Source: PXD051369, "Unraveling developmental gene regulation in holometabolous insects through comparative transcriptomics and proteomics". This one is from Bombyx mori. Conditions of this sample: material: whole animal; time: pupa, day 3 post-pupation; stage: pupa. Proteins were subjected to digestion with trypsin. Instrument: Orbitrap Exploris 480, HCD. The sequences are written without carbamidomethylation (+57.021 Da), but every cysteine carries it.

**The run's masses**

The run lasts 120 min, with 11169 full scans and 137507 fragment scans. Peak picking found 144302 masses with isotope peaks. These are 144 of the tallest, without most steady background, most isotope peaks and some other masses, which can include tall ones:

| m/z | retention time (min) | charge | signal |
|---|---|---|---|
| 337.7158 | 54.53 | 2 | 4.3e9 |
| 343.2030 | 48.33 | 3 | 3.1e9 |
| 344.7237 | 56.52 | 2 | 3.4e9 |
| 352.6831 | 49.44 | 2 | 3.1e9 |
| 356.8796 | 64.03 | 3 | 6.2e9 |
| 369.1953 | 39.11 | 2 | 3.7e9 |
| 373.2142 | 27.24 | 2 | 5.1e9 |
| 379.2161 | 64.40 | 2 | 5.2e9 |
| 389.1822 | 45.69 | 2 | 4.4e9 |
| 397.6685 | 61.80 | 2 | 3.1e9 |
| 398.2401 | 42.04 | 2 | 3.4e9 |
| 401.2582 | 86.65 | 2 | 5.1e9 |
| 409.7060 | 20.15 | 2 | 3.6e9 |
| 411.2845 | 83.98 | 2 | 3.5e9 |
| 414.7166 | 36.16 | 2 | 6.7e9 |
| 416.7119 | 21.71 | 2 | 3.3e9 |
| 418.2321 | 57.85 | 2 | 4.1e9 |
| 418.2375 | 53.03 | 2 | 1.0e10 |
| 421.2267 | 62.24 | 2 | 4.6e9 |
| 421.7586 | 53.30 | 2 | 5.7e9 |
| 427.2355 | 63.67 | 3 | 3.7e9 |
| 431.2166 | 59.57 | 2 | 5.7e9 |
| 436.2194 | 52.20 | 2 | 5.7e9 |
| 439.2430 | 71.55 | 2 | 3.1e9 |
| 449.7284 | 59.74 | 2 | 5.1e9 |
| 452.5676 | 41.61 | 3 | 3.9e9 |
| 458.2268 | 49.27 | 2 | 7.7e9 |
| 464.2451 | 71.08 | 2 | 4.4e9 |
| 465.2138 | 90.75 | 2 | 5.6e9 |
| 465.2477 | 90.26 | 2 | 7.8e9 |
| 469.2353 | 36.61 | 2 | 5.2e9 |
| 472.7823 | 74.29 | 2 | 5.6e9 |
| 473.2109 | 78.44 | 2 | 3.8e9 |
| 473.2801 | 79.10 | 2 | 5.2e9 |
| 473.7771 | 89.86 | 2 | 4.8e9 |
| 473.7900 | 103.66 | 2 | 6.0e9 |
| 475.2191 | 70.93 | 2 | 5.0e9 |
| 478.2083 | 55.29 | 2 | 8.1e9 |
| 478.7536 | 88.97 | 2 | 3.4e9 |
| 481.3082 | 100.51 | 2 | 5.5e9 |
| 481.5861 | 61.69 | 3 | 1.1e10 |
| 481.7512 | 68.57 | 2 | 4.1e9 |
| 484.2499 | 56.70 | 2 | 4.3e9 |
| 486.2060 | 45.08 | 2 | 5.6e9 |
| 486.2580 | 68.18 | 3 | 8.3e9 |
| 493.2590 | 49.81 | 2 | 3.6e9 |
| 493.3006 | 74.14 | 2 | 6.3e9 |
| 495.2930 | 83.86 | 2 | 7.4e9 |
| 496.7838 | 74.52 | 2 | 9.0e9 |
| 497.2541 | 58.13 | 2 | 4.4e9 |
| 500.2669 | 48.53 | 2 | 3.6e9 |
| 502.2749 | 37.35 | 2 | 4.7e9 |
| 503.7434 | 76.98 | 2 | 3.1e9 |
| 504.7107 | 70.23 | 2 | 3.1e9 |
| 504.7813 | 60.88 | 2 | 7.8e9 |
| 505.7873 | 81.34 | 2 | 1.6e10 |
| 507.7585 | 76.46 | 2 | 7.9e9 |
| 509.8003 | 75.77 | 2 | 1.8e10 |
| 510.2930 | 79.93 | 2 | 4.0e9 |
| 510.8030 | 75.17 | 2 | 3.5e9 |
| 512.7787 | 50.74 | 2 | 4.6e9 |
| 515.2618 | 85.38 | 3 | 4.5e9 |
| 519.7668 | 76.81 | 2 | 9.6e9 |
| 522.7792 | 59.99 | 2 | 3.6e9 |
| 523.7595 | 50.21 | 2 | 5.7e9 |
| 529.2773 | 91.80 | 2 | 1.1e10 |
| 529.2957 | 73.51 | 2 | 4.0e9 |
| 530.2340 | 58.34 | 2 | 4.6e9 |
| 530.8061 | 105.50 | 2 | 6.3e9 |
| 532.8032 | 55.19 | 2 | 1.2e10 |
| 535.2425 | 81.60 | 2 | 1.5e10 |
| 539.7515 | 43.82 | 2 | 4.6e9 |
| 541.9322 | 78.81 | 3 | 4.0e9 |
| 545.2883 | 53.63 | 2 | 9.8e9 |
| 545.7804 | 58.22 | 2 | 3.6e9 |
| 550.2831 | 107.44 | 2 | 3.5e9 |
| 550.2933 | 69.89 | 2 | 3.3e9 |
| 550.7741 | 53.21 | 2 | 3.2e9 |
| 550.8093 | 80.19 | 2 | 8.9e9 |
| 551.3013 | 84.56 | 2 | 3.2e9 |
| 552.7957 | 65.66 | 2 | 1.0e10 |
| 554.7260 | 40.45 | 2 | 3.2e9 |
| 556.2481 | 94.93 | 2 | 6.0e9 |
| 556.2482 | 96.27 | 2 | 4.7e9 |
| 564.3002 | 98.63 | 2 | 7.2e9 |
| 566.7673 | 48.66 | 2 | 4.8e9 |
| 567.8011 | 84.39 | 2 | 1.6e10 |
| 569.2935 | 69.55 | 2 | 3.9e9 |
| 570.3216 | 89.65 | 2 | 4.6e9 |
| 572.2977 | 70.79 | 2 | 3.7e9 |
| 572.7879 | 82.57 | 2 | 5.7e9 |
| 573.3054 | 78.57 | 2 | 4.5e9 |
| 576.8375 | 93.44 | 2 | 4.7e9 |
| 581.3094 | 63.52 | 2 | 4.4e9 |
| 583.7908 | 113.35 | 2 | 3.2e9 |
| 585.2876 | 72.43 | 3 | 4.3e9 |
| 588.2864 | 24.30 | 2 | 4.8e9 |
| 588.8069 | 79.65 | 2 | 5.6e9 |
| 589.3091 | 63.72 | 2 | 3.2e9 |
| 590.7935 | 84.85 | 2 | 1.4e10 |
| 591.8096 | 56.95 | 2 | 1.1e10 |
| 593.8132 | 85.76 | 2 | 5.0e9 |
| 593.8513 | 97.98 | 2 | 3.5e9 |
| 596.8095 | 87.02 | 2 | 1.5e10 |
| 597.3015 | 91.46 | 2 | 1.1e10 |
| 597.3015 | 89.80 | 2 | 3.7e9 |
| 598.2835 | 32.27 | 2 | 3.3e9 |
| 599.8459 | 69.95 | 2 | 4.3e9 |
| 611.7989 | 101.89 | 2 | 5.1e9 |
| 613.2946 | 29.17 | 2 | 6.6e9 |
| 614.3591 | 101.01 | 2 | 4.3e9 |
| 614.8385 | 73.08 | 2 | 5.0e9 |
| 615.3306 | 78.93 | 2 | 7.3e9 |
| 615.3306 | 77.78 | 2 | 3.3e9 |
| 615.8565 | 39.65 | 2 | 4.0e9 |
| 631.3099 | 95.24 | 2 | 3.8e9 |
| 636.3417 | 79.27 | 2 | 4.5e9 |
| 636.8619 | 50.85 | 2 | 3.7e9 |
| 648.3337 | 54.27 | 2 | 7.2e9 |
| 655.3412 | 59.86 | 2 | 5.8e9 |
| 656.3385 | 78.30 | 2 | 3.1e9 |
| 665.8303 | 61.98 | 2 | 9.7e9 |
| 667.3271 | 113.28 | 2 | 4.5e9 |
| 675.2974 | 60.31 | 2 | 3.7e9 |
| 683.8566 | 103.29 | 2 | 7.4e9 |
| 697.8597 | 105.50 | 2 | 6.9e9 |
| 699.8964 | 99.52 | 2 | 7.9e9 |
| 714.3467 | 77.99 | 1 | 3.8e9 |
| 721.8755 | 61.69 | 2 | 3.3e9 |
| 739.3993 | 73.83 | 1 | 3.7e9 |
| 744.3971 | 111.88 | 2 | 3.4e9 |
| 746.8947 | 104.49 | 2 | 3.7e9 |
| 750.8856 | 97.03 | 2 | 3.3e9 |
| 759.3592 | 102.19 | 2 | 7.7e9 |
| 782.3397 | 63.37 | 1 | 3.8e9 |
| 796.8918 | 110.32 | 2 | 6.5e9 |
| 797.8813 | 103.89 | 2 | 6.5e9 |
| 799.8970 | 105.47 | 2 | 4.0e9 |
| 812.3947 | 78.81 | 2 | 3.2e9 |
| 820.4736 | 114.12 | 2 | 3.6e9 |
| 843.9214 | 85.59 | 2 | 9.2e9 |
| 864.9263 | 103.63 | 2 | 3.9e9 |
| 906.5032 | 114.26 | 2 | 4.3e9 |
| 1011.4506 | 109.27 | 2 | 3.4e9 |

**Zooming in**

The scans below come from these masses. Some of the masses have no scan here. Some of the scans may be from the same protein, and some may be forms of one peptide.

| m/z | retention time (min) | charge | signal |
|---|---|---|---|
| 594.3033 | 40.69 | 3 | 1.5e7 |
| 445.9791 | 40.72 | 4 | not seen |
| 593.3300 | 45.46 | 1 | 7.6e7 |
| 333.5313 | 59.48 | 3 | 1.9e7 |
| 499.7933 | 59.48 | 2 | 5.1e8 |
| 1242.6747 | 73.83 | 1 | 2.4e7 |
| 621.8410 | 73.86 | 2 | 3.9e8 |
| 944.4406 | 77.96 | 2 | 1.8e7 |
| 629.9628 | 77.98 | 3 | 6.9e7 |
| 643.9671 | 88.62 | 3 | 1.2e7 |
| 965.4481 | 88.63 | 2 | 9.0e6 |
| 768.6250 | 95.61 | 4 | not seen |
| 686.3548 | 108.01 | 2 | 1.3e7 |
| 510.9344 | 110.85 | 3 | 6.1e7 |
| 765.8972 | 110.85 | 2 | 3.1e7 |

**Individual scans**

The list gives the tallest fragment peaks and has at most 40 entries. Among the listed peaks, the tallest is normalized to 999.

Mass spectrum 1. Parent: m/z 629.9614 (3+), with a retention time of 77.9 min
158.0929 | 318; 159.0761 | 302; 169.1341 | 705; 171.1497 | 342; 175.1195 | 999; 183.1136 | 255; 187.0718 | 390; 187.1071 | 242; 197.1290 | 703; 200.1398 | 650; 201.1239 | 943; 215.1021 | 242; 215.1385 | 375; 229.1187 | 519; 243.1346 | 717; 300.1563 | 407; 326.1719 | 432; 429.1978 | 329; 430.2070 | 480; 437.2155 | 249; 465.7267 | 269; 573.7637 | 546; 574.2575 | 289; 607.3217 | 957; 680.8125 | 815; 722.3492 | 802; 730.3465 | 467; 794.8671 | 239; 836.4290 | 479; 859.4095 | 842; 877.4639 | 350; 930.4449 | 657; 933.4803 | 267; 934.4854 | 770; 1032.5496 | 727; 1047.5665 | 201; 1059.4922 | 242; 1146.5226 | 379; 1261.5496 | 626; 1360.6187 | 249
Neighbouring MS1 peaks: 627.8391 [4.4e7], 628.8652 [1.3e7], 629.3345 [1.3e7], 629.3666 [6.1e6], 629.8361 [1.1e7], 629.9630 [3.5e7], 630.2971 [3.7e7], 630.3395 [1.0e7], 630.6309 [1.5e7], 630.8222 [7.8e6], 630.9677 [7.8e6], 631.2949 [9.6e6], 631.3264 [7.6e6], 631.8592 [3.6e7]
Peak annotations:
- y1-NH3, 158.09
- a2, 159.08
- y1, 175.12
- b2, 187.07
- internal-VD-CO, 187.11
- internal-DI-CO, 201.12
- internal-VD, 215.10
- internal-IE-CO, 215.14
- internal-DI, 229.12
- internal-IE, 243.13
- b3, 300.16
- b4, 429.20
- y7++, 430.21
- y3, 437.22
- y8++, 465.73
- y10++, 573.76
- y5, 607.32
- y12++, 680.81
- y6, 722.35
- y13++, 730.35
- y14++, 794.87
- y7, 859.41
- y8, 930.44
- y9, 1059.49
- y10, 1146.52
- y11, 1261.55
- y12, 1360.62
Proposed peptide: ADIEVVDSEAHDGIFDR
How sure: 0.99
Source protein: Gelsolin-like domain-containing protein (A0A8R1WEF7)

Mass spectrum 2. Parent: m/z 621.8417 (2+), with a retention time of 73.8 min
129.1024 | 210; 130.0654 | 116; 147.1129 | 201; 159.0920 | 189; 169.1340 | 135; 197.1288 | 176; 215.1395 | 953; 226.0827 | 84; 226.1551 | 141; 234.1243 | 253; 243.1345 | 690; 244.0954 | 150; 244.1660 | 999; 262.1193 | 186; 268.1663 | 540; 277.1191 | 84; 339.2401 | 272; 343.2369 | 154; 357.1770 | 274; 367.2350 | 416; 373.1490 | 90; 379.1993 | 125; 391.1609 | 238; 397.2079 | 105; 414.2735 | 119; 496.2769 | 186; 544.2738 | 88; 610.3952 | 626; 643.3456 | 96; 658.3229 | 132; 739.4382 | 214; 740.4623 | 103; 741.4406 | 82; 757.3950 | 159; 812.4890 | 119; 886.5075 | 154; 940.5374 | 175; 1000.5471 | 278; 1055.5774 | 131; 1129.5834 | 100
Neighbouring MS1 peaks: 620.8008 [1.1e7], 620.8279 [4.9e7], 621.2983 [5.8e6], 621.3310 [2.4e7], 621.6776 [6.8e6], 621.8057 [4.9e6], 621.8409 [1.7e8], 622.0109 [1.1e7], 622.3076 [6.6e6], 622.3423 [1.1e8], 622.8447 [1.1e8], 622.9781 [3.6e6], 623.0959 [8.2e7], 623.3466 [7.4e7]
Peak annotations:
- y1-H2O, 129.10
- y1, 147.11
- internal-PV-CO, 169.13
- internal-PV, 197.13
- a2, 215.14
- internal-EN-H2O, 226.08
- y2-H2O, 226.16
- internal-NF-CO, 234.12
- b2, 243.13
- internal-EN, 244.10
- y2, 244.17
- internal-NF, 262.12
- internal-PVA, 268.17
- internal-FE, 277.12
- y3, 343.24
- b3, 357.18
- internal-PVAV, 367.24
- internal-ENF-H2O, 373.15
- internal-ENF, 391.16
- internal-EPVA, 397.21
- y4, 414.27
- y6, 610.40
- y7, 739.44
- y8, 886.51
- y9, 1000.55
- y10, 1129.58
Proposed peptide: IENFEPVAVPK
How sure: 0.99
Source protein: Gelsolin-like domain-containing protein (A0A8R1WEF7)

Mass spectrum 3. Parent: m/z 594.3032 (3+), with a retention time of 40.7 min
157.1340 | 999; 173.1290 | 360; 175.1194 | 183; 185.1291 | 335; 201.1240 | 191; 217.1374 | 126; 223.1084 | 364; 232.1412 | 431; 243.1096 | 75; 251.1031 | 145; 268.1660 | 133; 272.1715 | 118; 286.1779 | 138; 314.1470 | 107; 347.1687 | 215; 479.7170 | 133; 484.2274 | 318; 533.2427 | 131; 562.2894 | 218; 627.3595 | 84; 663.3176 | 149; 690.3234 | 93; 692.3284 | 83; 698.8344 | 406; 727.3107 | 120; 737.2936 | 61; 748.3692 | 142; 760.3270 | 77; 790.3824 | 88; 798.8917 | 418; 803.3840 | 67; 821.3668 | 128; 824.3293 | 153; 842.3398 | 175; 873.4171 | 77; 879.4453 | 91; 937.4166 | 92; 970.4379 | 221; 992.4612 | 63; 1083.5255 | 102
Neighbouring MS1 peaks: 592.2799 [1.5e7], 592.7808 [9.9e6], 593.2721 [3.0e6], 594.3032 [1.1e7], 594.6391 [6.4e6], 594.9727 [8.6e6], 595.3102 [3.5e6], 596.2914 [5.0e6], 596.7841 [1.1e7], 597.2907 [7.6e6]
Peak annotations:
- a2, 157.13
- internal-TV-CO, 173.13
- y1, 175.12
- b2, 185.13
- internal-TV, 201.12
- y2, 232.14
- internal-NQ, 243.11
- b3-H2O, 268.17
- b3, 286.18
- internal-ANQ, 314.15
- y3, 347.17
- y4, 484.23
- y11++, 663.32
- y12-NH3++, 690.32
- y12++, 698.83
- y6, 727.31
- y13++, 748.37
- y14-NH3++, 790.38
- y14++, 798.89
- y7-H2O, 824.33
- y7, 842.34
- y8, 970.44
- y9, 1083.53
Proposed peptide: AITVANQIKDQDHN[+0.9840]GR
How sure: 0.99
Source protein: Gelsolin-like domain-containing protein (A0A8R1WEF7)

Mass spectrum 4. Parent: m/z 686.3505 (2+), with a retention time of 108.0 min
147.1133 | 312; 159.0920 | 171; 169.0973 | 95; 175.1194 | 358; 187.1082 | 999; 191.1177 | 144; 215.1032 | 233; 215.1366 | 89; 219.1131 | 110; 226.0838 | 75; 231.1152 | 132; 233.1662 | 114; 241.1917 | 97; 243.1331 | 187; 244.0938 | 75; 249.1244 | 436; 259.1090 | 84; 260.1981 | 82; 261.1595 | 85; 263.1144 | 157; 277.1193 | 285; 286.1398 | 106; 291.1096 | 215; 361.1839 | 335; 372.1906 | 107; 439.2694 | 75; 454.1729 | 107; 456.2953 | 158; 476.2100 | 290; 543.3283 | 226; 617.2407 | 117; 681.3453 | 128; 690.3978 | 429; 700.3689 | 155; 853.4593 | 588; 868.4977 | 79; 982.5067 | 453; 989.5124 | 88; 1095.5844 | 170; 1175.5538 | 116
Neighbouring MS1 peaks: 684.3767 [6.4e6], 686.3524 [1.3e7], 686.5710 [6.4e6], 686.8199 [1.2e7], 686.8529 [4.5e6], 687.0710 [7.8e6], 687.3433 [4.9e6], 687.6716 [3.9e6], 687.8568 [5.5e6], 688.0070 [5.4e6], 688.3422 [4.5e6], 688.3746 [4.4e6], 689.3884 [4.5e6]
Peak annotations:
- internal-PA, 169.10
- y1, 175.12
- internal-FL-CO, 233.17
- internal-LE, 243.13
- a2, 249.12
- b2-H2O, 259.11
- internal-FL, 261.16
- b2, 277.12
- b3-H2O, 372.19
- y4-NH3, 439.27
- y4, 456.30
- y5, 543.33
- y6, 690.40
- y7, 853.46
- y8, 982.51
- y9, 1095.58
Proposed peptide: EFLEYFSPAIR
How sure: 0.99
Source protein: Gelsolin-like domain-containing protein (A0A8R1WEF7)

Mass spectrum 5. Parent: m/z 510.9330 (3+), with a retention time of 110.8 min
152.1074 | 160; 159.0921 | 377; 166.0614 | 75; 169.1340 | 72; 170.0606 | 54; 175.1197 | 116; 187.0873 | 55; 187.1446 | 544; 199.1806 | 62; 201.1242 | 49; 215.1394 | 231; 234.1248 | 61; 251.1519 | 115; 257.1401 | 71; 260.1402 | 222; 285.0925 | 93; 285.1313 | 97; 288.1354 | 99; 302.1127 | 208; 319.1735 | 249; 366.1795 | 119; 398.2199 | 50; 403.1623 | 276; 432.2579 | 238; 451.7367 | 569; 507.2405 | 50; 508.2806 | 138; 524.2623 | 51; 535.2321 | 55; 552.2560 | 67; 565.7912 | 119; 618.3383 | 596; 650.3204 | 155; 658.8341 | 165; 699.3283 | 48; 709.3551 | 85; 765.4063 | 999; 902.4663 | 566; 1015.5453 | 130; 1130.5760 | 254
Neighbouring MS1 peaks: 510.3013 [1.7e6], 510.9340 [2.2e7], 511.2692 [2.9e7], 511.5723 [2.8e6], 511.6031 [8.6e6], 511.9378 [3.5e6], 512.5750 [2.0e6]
Peak annotations:
- W immonium, 159.09
- y1, 175.12
- a2, 187.14
- b2, 215.14
- internal-IH, 251.15
- internal-TW-CO, 260.14
- internal-TW, 288.14
- internal-WD, 302.11
- y3, 319.17
- internal-DIH, 366.18
- internal-IHF, 398.22
- internal-TWD, 403.16
- y4, 432.26
- y7++, 451.74
- y8++, 508.28
- internal-WDIH, 552.26
- y9++, 565.79
- y5, 618.34
- y10-NH3++, 650.32
- y10++, 658.83
- y11++, 709.36
- y6, 765.41
- y7, 902.47
- y8, 1015.55
- y9, 1130.58
Proposed peptide: LTWDIHFWLGSR
How sure: 0.99
Source protein: Gelsolin-like domain-containing protein (A0A8R1WEF7)

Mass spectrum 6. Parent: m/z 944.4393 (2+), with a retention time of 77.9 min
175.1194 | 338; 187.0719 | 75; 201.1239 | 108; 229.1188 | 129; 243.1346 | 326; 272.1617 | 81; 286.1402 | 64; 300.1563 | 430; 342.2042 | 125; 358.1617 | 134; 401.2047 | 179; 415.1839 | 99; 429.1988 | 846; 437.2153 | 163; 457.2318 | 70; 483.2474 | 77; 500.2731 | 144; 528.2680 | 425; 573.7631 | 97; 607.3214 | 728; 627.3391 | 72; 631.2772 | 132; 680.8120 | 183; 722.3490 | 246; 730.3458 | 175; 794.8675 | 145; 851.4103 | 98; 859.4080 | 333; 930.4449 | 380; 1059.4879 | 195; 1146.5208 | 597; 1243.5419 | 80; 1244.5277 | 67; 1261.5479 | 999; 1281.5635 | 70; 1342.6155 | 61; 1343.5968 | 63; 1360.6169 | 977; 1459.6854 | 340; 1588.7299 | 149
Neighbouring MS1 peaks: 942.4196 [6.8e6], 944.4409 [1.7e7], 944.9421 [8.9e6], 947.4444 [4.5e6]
The same neutral mass as scan 1, at another charge and at about the same time. Recurring here: scan 1's y9, y10, y10++, y11, y12, y12++, y13++ and y14++.
Peak annotations:
- y1, 175.12
- b2, 187.07
- internal-DI-CO, 201.12
- internal-DI, 229.12
- internal-IE, 243.13
- a3, 272.16
- internal-DGI, 286.14
- b3, 300.16
- internal-IEV, 342.20
- internal-DIE, 358.16
- a4, 401.20
- b4, 429.20
- y3, 437.22
- internal-DIEV, 457.23
- a5, 500.27
- b5, 528.27
- y10++, 573.76
- y5, 607.32
- b6, 627.34
- y11++, 631.28
- y12++, 680.81
- y6, 722.35
- y13++, 730.35
- y14++, 794.87
- y15++, 851.41
- y7, 859.41
- y8, 930.44
- y9, 1059.49
- y10, 1146.52
- y11-H2O, 1243.54
- y11-NH3, 1244.53
- y11, 1261.55
- b12, 1281.56
- y12-H2O, 1342.62
- y12-NH3, 1343.60
- y12, 1360.62
- y13, 1459.69
- y14, 1588.73
Proposed peptide: ADIEVVDSEAHDGIFDR
How sure: 0.99
Source protein: Gelsolin-like domain-containing protein (A0A8R1WEF7)

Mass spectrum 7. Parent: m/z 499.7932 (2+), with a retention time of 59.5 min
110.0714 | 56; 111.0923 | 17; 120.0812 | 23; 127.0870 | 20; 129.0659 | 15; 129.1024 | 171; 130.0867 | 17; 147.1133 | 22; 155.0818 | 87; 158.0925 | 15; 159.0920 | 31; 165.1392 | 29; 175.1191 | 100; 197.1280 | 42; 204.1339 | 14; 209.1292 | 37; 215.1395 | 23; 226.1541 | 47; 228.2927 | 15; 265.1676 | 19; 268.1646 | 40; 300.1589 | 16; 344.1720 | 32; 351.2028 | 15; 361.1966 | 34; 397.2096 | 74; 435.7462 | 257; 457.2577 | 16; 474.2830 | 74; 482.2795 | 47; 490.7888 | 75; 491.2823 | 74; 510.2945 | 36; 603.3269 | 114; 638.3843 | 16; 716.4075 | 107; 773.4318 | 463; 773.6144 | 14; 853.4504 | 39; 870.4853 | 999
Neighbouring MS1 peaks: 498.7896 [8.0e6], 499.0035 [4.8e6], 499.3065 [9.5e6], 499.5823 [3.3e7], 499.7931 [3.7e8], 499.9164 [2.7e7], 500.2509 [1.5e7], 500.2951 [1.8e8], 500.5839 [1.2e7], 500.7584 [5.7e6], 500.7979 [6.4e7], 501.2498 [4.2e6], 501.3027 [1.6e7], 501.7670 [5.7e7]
Peak annotations:
- internal-PG-CO, 127.09
- internal-PG, 155.08
- y1-NH3, 158.09
- W immonium, 159.09
- y1, 175.12
- b2-NH3, 209.13
- b2, 226.15
- b3-H2O, 265.17
- internal-PGL, 268.16
- y2-NH3, 344.17
- y2, 361.20
- internal-PGLE, 397.21
- y7++, 435.75
- y3-NH3, 457.26
- y3, 474.28
- prec-H2O++, 490.79
- prec-NH3++, 491.28
- internal-PGLEI, 510.29
- y4, 603.33
- b6, 638.38
- y5, 716.41
- y6, 773.43
- y7-NH3, 853.45
- y7, 870.49
Proposed peptide: KPGLEIWR
How sure: 0.99
Source protein: Gelsolin-like domain-containing protein (A0A8R1WEF7)

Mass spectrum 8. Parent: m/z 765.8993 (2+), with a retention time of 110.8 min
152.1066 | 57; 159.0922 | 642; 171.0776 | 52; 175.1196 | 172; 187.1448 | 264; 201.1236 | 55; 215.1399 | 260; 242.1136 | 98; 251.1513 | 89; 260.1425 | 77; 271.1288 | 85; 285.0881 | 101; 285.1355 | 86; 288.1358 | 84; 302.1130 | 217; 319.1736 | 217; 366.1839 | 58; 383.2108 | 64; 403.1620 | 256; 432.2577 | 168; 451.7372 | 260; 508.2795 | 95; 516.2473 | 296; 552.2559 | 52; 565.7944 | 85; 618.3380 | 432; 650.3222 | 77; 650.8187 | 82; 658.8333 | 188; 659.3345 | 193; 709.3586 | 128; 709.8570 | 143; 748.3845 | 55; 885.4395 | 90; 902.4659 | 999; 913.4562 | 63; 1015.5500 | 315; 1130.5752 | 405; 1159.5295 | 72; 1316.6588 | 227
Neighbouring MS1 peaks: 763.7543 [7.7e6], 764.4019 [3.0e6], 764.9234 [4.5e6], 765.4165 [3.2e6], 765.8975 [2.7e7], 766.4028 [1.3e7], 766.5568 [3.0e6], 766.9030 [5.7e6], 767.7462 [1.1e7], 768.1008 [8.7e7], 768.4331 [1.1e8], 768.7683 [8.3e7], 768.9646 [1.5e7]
The same neutral mass as scan 5, in a different charge state and at about the same time. Shared peaks include that scan's y7, y7++, y8, y8++, y9, y9++, y10++ and y11++.
Peak annotations:
- W immonium, 159.09
- y1, 175.12
- a2, 187.14
- b2, 215.14
- internal-IH, 251.15
- internal-TW-CO, 260.14
- internal-HF, 285.14
- internal-TW, 288.14
- internal-WD, 302.11
- y3, 319.17
- y6++, 383.21
- internal-TWD, 403.16
- y4, 432.26
- y7++, 451.74
- y8++, 508.28
- b4, 516.25
- internal-WDIH, 552.26
- y9++, 565.79
- y5, 618.34
- y10-NH3++, 650.32
- y10-NH3++ isotope, 650.82
- y10++, 658.83
- y10++ isotope, 659.33
- y11++, 709.36
- y11++ isotope, 709.86
- b6-H2O, 748.38
- y7-NH3, 885.44
- y7, 902.47
- b7, 913.46
- y8, 1015.55
- y9, 1130.58
- y10, 1316.66
Proposed peptide: LTWDIHFWLGSR
How sure: 0.99
Source protein: Gelsolin-like domain-containing protein (A0A8R1WEF7)

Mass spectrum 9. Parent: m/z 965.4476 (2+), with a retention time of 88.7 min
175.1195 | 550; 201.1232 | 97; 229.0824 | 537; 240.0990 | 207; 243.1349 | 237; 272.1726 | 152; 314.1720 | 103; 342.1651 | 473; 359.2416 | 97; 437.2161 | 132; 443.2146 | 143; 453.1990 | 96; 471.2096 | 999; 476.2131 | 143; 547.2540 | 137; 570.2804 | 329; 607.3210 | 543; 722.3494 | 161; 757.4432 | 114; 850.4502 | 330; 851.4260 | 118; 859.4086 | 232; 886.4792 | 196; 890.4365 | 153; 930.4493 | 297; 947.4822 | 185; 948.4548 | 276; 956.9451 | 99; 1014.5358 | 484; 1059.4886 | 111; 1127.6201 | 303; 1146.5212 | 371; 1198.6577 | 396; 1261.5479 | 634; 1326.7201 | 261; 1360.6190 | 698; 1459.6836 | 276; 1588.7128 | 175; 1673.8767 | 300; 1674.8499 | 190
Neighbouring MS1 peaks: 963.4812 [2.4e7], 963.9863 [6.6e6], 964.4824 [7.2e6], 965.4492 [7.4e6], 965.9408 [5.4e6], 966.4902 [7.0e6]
Compared with scan 6, the neutral mass is about 42.02 Da heavier. Shared peaks include scan 6's y6, y7, y8, y9, y10, y11, y12 and y13. Shifted by that mass: that scan's b2 to 229.08, b3 to 342.17, b4 to 471.21, b5 to 570.28.
Peak annotations:
- y1, 175.12
- b2, 229.08
- internal-IE, 243.13
- a3, 314.17
- b3, 342.17
- y3, 437.22
- a4, 443.21
- b4-H2O, 453.20
- b4, 471.21
- b5, 570.28
- y5, 607.32
- y6, 722.35
- y7, 859.41
- y8, 930.45
- y9, 1059.49
- y10, 1146.52
- y11, 1261.55
- y12, 1360.62
- y13, 1459.68
Proposed peptide: [+42.0106]-ADIEVVDSEAHDGIFDR
How sure: 0.85
Alternative assignments: other (0.15)
Source protein: Gelsolin-like domain-containing protein (A0A8R1WEF7)

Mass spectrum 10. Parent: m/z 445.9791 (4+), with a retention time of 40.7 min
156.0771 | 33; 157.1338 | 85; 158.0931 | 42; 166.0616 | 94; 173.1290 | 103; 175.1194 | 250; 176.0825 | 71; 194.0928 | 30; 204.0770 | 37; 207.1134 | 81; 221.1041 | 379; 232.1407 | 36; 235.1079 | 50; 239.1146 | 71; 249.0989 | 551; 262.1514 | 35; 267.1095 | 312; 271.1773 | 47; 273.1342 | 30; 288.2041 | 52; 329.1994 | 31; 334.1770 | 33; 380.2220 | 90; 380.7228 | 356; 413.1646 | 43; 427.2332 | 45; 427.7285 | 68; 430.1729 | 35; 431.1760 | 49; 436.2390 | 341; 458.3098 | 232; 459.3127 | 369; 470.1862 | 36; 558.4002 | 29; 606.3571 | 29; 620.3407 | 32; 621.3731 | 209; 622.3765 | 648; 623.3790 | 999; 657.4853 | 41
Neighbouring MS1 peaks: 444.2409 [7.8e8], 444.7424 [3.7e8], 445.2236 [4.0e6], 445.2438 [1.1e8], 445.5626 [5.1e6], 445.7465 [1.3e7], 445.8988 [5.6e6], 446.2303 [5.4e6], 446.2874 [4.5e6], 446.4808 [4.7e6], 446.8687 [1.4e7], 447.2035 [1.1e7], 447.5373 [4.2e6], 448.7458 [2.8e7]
Peak annotations: no ion series assigned
Proposed peptide: no reliable match

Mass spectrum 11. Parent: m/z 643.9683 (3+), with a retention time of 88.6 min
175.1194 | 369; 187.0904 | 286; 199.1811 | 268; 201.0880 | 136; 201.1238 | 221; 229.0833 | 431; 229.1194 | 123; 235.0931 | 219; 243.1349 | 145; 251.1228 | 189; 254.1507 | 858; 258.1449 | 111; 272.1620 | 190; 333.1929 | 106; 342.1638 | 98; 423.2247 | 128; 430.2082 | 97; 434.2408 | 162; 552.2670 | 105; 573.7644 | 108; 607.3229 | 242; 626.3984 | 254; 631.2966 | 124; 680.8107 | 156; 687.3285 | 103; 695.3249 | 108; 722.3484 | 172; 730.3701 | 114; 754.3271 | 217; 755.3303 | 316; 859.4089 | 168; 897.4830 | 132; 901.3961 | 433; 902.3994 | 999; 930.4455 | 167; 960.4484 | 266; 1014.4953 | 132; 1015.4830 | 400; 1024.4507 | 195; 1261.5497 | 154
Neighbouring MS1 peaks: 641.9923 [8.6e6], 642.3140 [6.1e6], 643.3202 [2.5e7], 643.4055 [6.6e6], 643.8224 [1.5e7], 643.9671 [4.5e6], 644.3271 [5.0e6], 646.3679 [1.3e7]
Same neutral mass as scan 9, at another charge and at about the same time. The peaks in common include scan 9's b2, b3, y1, y5, y6, y7, y8 and y11.
Peak annotations:
- y1, 175.12
- a2, 201.09
- b2, 229.08
- b3, 342.16
- y7++, 430.21
- b5-H2O, 552.27
- y10++, 573.76
- y5, 607.32
- y12++, 680.81
- y6, 722.35
- y7, 859.41
- y8, 930.45
- y11, 1261.55
Proposed peptide: [+42.0106]-ADIEVVDSEAHDGIFDR
How sure: 0.80
Alternative assignments: other (0.20)
Source protein: Gelsolin-like domain-containing protein (A0A8R1WEF7), if the peptide is right

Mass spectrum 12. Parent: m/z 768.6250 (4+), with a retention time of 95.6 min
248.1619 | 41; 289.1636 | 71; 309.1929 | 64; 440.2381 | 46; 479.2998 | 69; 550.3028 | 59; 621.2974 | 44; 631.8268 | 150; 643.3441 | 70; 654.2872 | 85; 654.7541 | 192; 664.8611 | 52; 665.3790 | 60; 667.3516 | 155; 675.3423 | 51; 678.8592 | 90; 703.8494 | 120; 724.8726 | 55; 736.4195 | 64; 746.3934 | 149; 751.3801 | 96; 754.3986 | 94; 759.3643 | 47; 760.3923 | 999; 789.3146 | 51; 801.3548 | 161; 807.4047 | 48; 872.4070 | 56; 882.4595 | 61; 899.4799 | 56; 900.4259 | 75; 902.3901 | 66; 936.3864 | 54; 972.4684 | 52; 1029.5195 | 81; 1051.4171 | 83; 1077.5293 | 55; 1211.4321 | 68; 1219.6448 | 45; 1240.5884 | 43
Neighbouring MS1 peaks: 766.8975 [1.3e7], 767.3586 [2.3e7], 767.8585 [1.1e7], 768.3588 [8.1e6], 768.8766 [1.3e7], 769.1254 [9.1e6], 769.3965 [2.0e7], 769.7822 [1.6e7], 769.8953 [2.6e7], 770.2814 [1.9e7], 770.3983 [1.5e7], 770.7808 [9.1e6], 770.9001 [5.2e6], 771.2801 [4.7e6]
Peak annotations:
- y3, 440.24
- y7, 754.40
- y15++, 872.41
- y8, 882.46
- b10, 902.39
- y17++, 972.47
- y9, 1029.52
Proposed peptide: TSQDEAGAAAILTVNLDDEQFQGSAVQHR
How sure: 0.90
Source protein: Gelsolin-like domain-containing protein (A0A8R1WEF7)
Probably co-isolated: SLADGNKEVYYYVFSYDGGR (3+, m/z 768.36): y3 289.16, y6 654.29, y7 801.35, y8 900.43, b10 1077.53, b11 1240.59

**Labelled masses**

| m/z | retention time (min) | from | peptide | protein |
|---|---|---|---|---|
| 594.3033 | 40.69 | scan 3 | AITVANQIKDQDHN[+0.9840]GR | Gelsolin-like domain-containing protein (A0A8R1WEF7) |
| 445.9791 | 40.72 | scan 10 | not assigned | - |
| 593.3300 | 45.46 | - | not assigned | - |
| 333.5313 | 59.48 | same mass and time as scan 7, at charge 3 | KPGLEIWR | Gelsolin-like domain-containing protein (A0A8R1WEF7) |
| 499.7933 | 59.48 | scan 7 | KPGLEIWR | Gelsolin-like domain-containing protein (A0A8R1WEF7) |
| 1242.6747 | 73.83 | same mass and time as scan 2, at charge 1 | IENFEPVAVPK | Gelsolin-like domain-containing protein (A0A8R1WEF7) |
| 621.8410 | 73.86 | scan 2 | IENFEPVAVPK | Gelsolin-like domain-containing protein (A0A8R1WEF7) |
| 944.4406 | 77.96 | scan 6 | ADIEVVDSEAHDGIFDR | Gelsolin-like domain-containing protein (A0A8R1WEF7) |
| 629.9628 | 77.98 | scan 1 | ADIEVVDSEAHDGIFDR | Gelsolin-like domain-containing protein (A0A8R1WEF7) |
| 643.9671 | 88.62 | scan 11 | [+42.0106]-ADIEVVDSEAHDGIFDR (uncertain) | Gelsolin-like domain-containing protein (A0A8R1WEF7), if the peptide is right |
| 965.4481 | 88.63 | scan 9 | [+42.0106]-ADIEVVDSEAHDGIFDR | Gelsolin-like domain-containing protein (A0A8R1WEF7) |
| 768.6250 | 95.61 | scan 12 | TSQDEAGAAAILTVNLDDEQFQGSAVQHR | Gelsolin-like domain-containing protein (A0A8R1WEF7) |
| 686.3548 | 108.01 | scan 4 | EFLEYFSPAIR | Gelsolin-like domain-containing protein (A0A8R1WEF7) |
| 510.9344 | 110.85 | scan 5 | LTWDIHFWLGSR | Gelsolin-like domain-containing protein (A0A8R1WEF7) |
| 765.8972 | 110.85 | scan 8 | LTWDIHFWLGSR | Gelsolin-like domain-containing protein (A0A8R1WEF7) |

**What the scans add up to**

- Scans 1, 2, 3, 4, 5, 6, 7, 8, 9 and 12: 7 peptides of Gelsolin-like domain-containing protein (A0A8R1WEF7). These scans cover residues 14-32, 56-96, 105-115 and 189-221 of its 351 residues. Scan 11 may belong here too.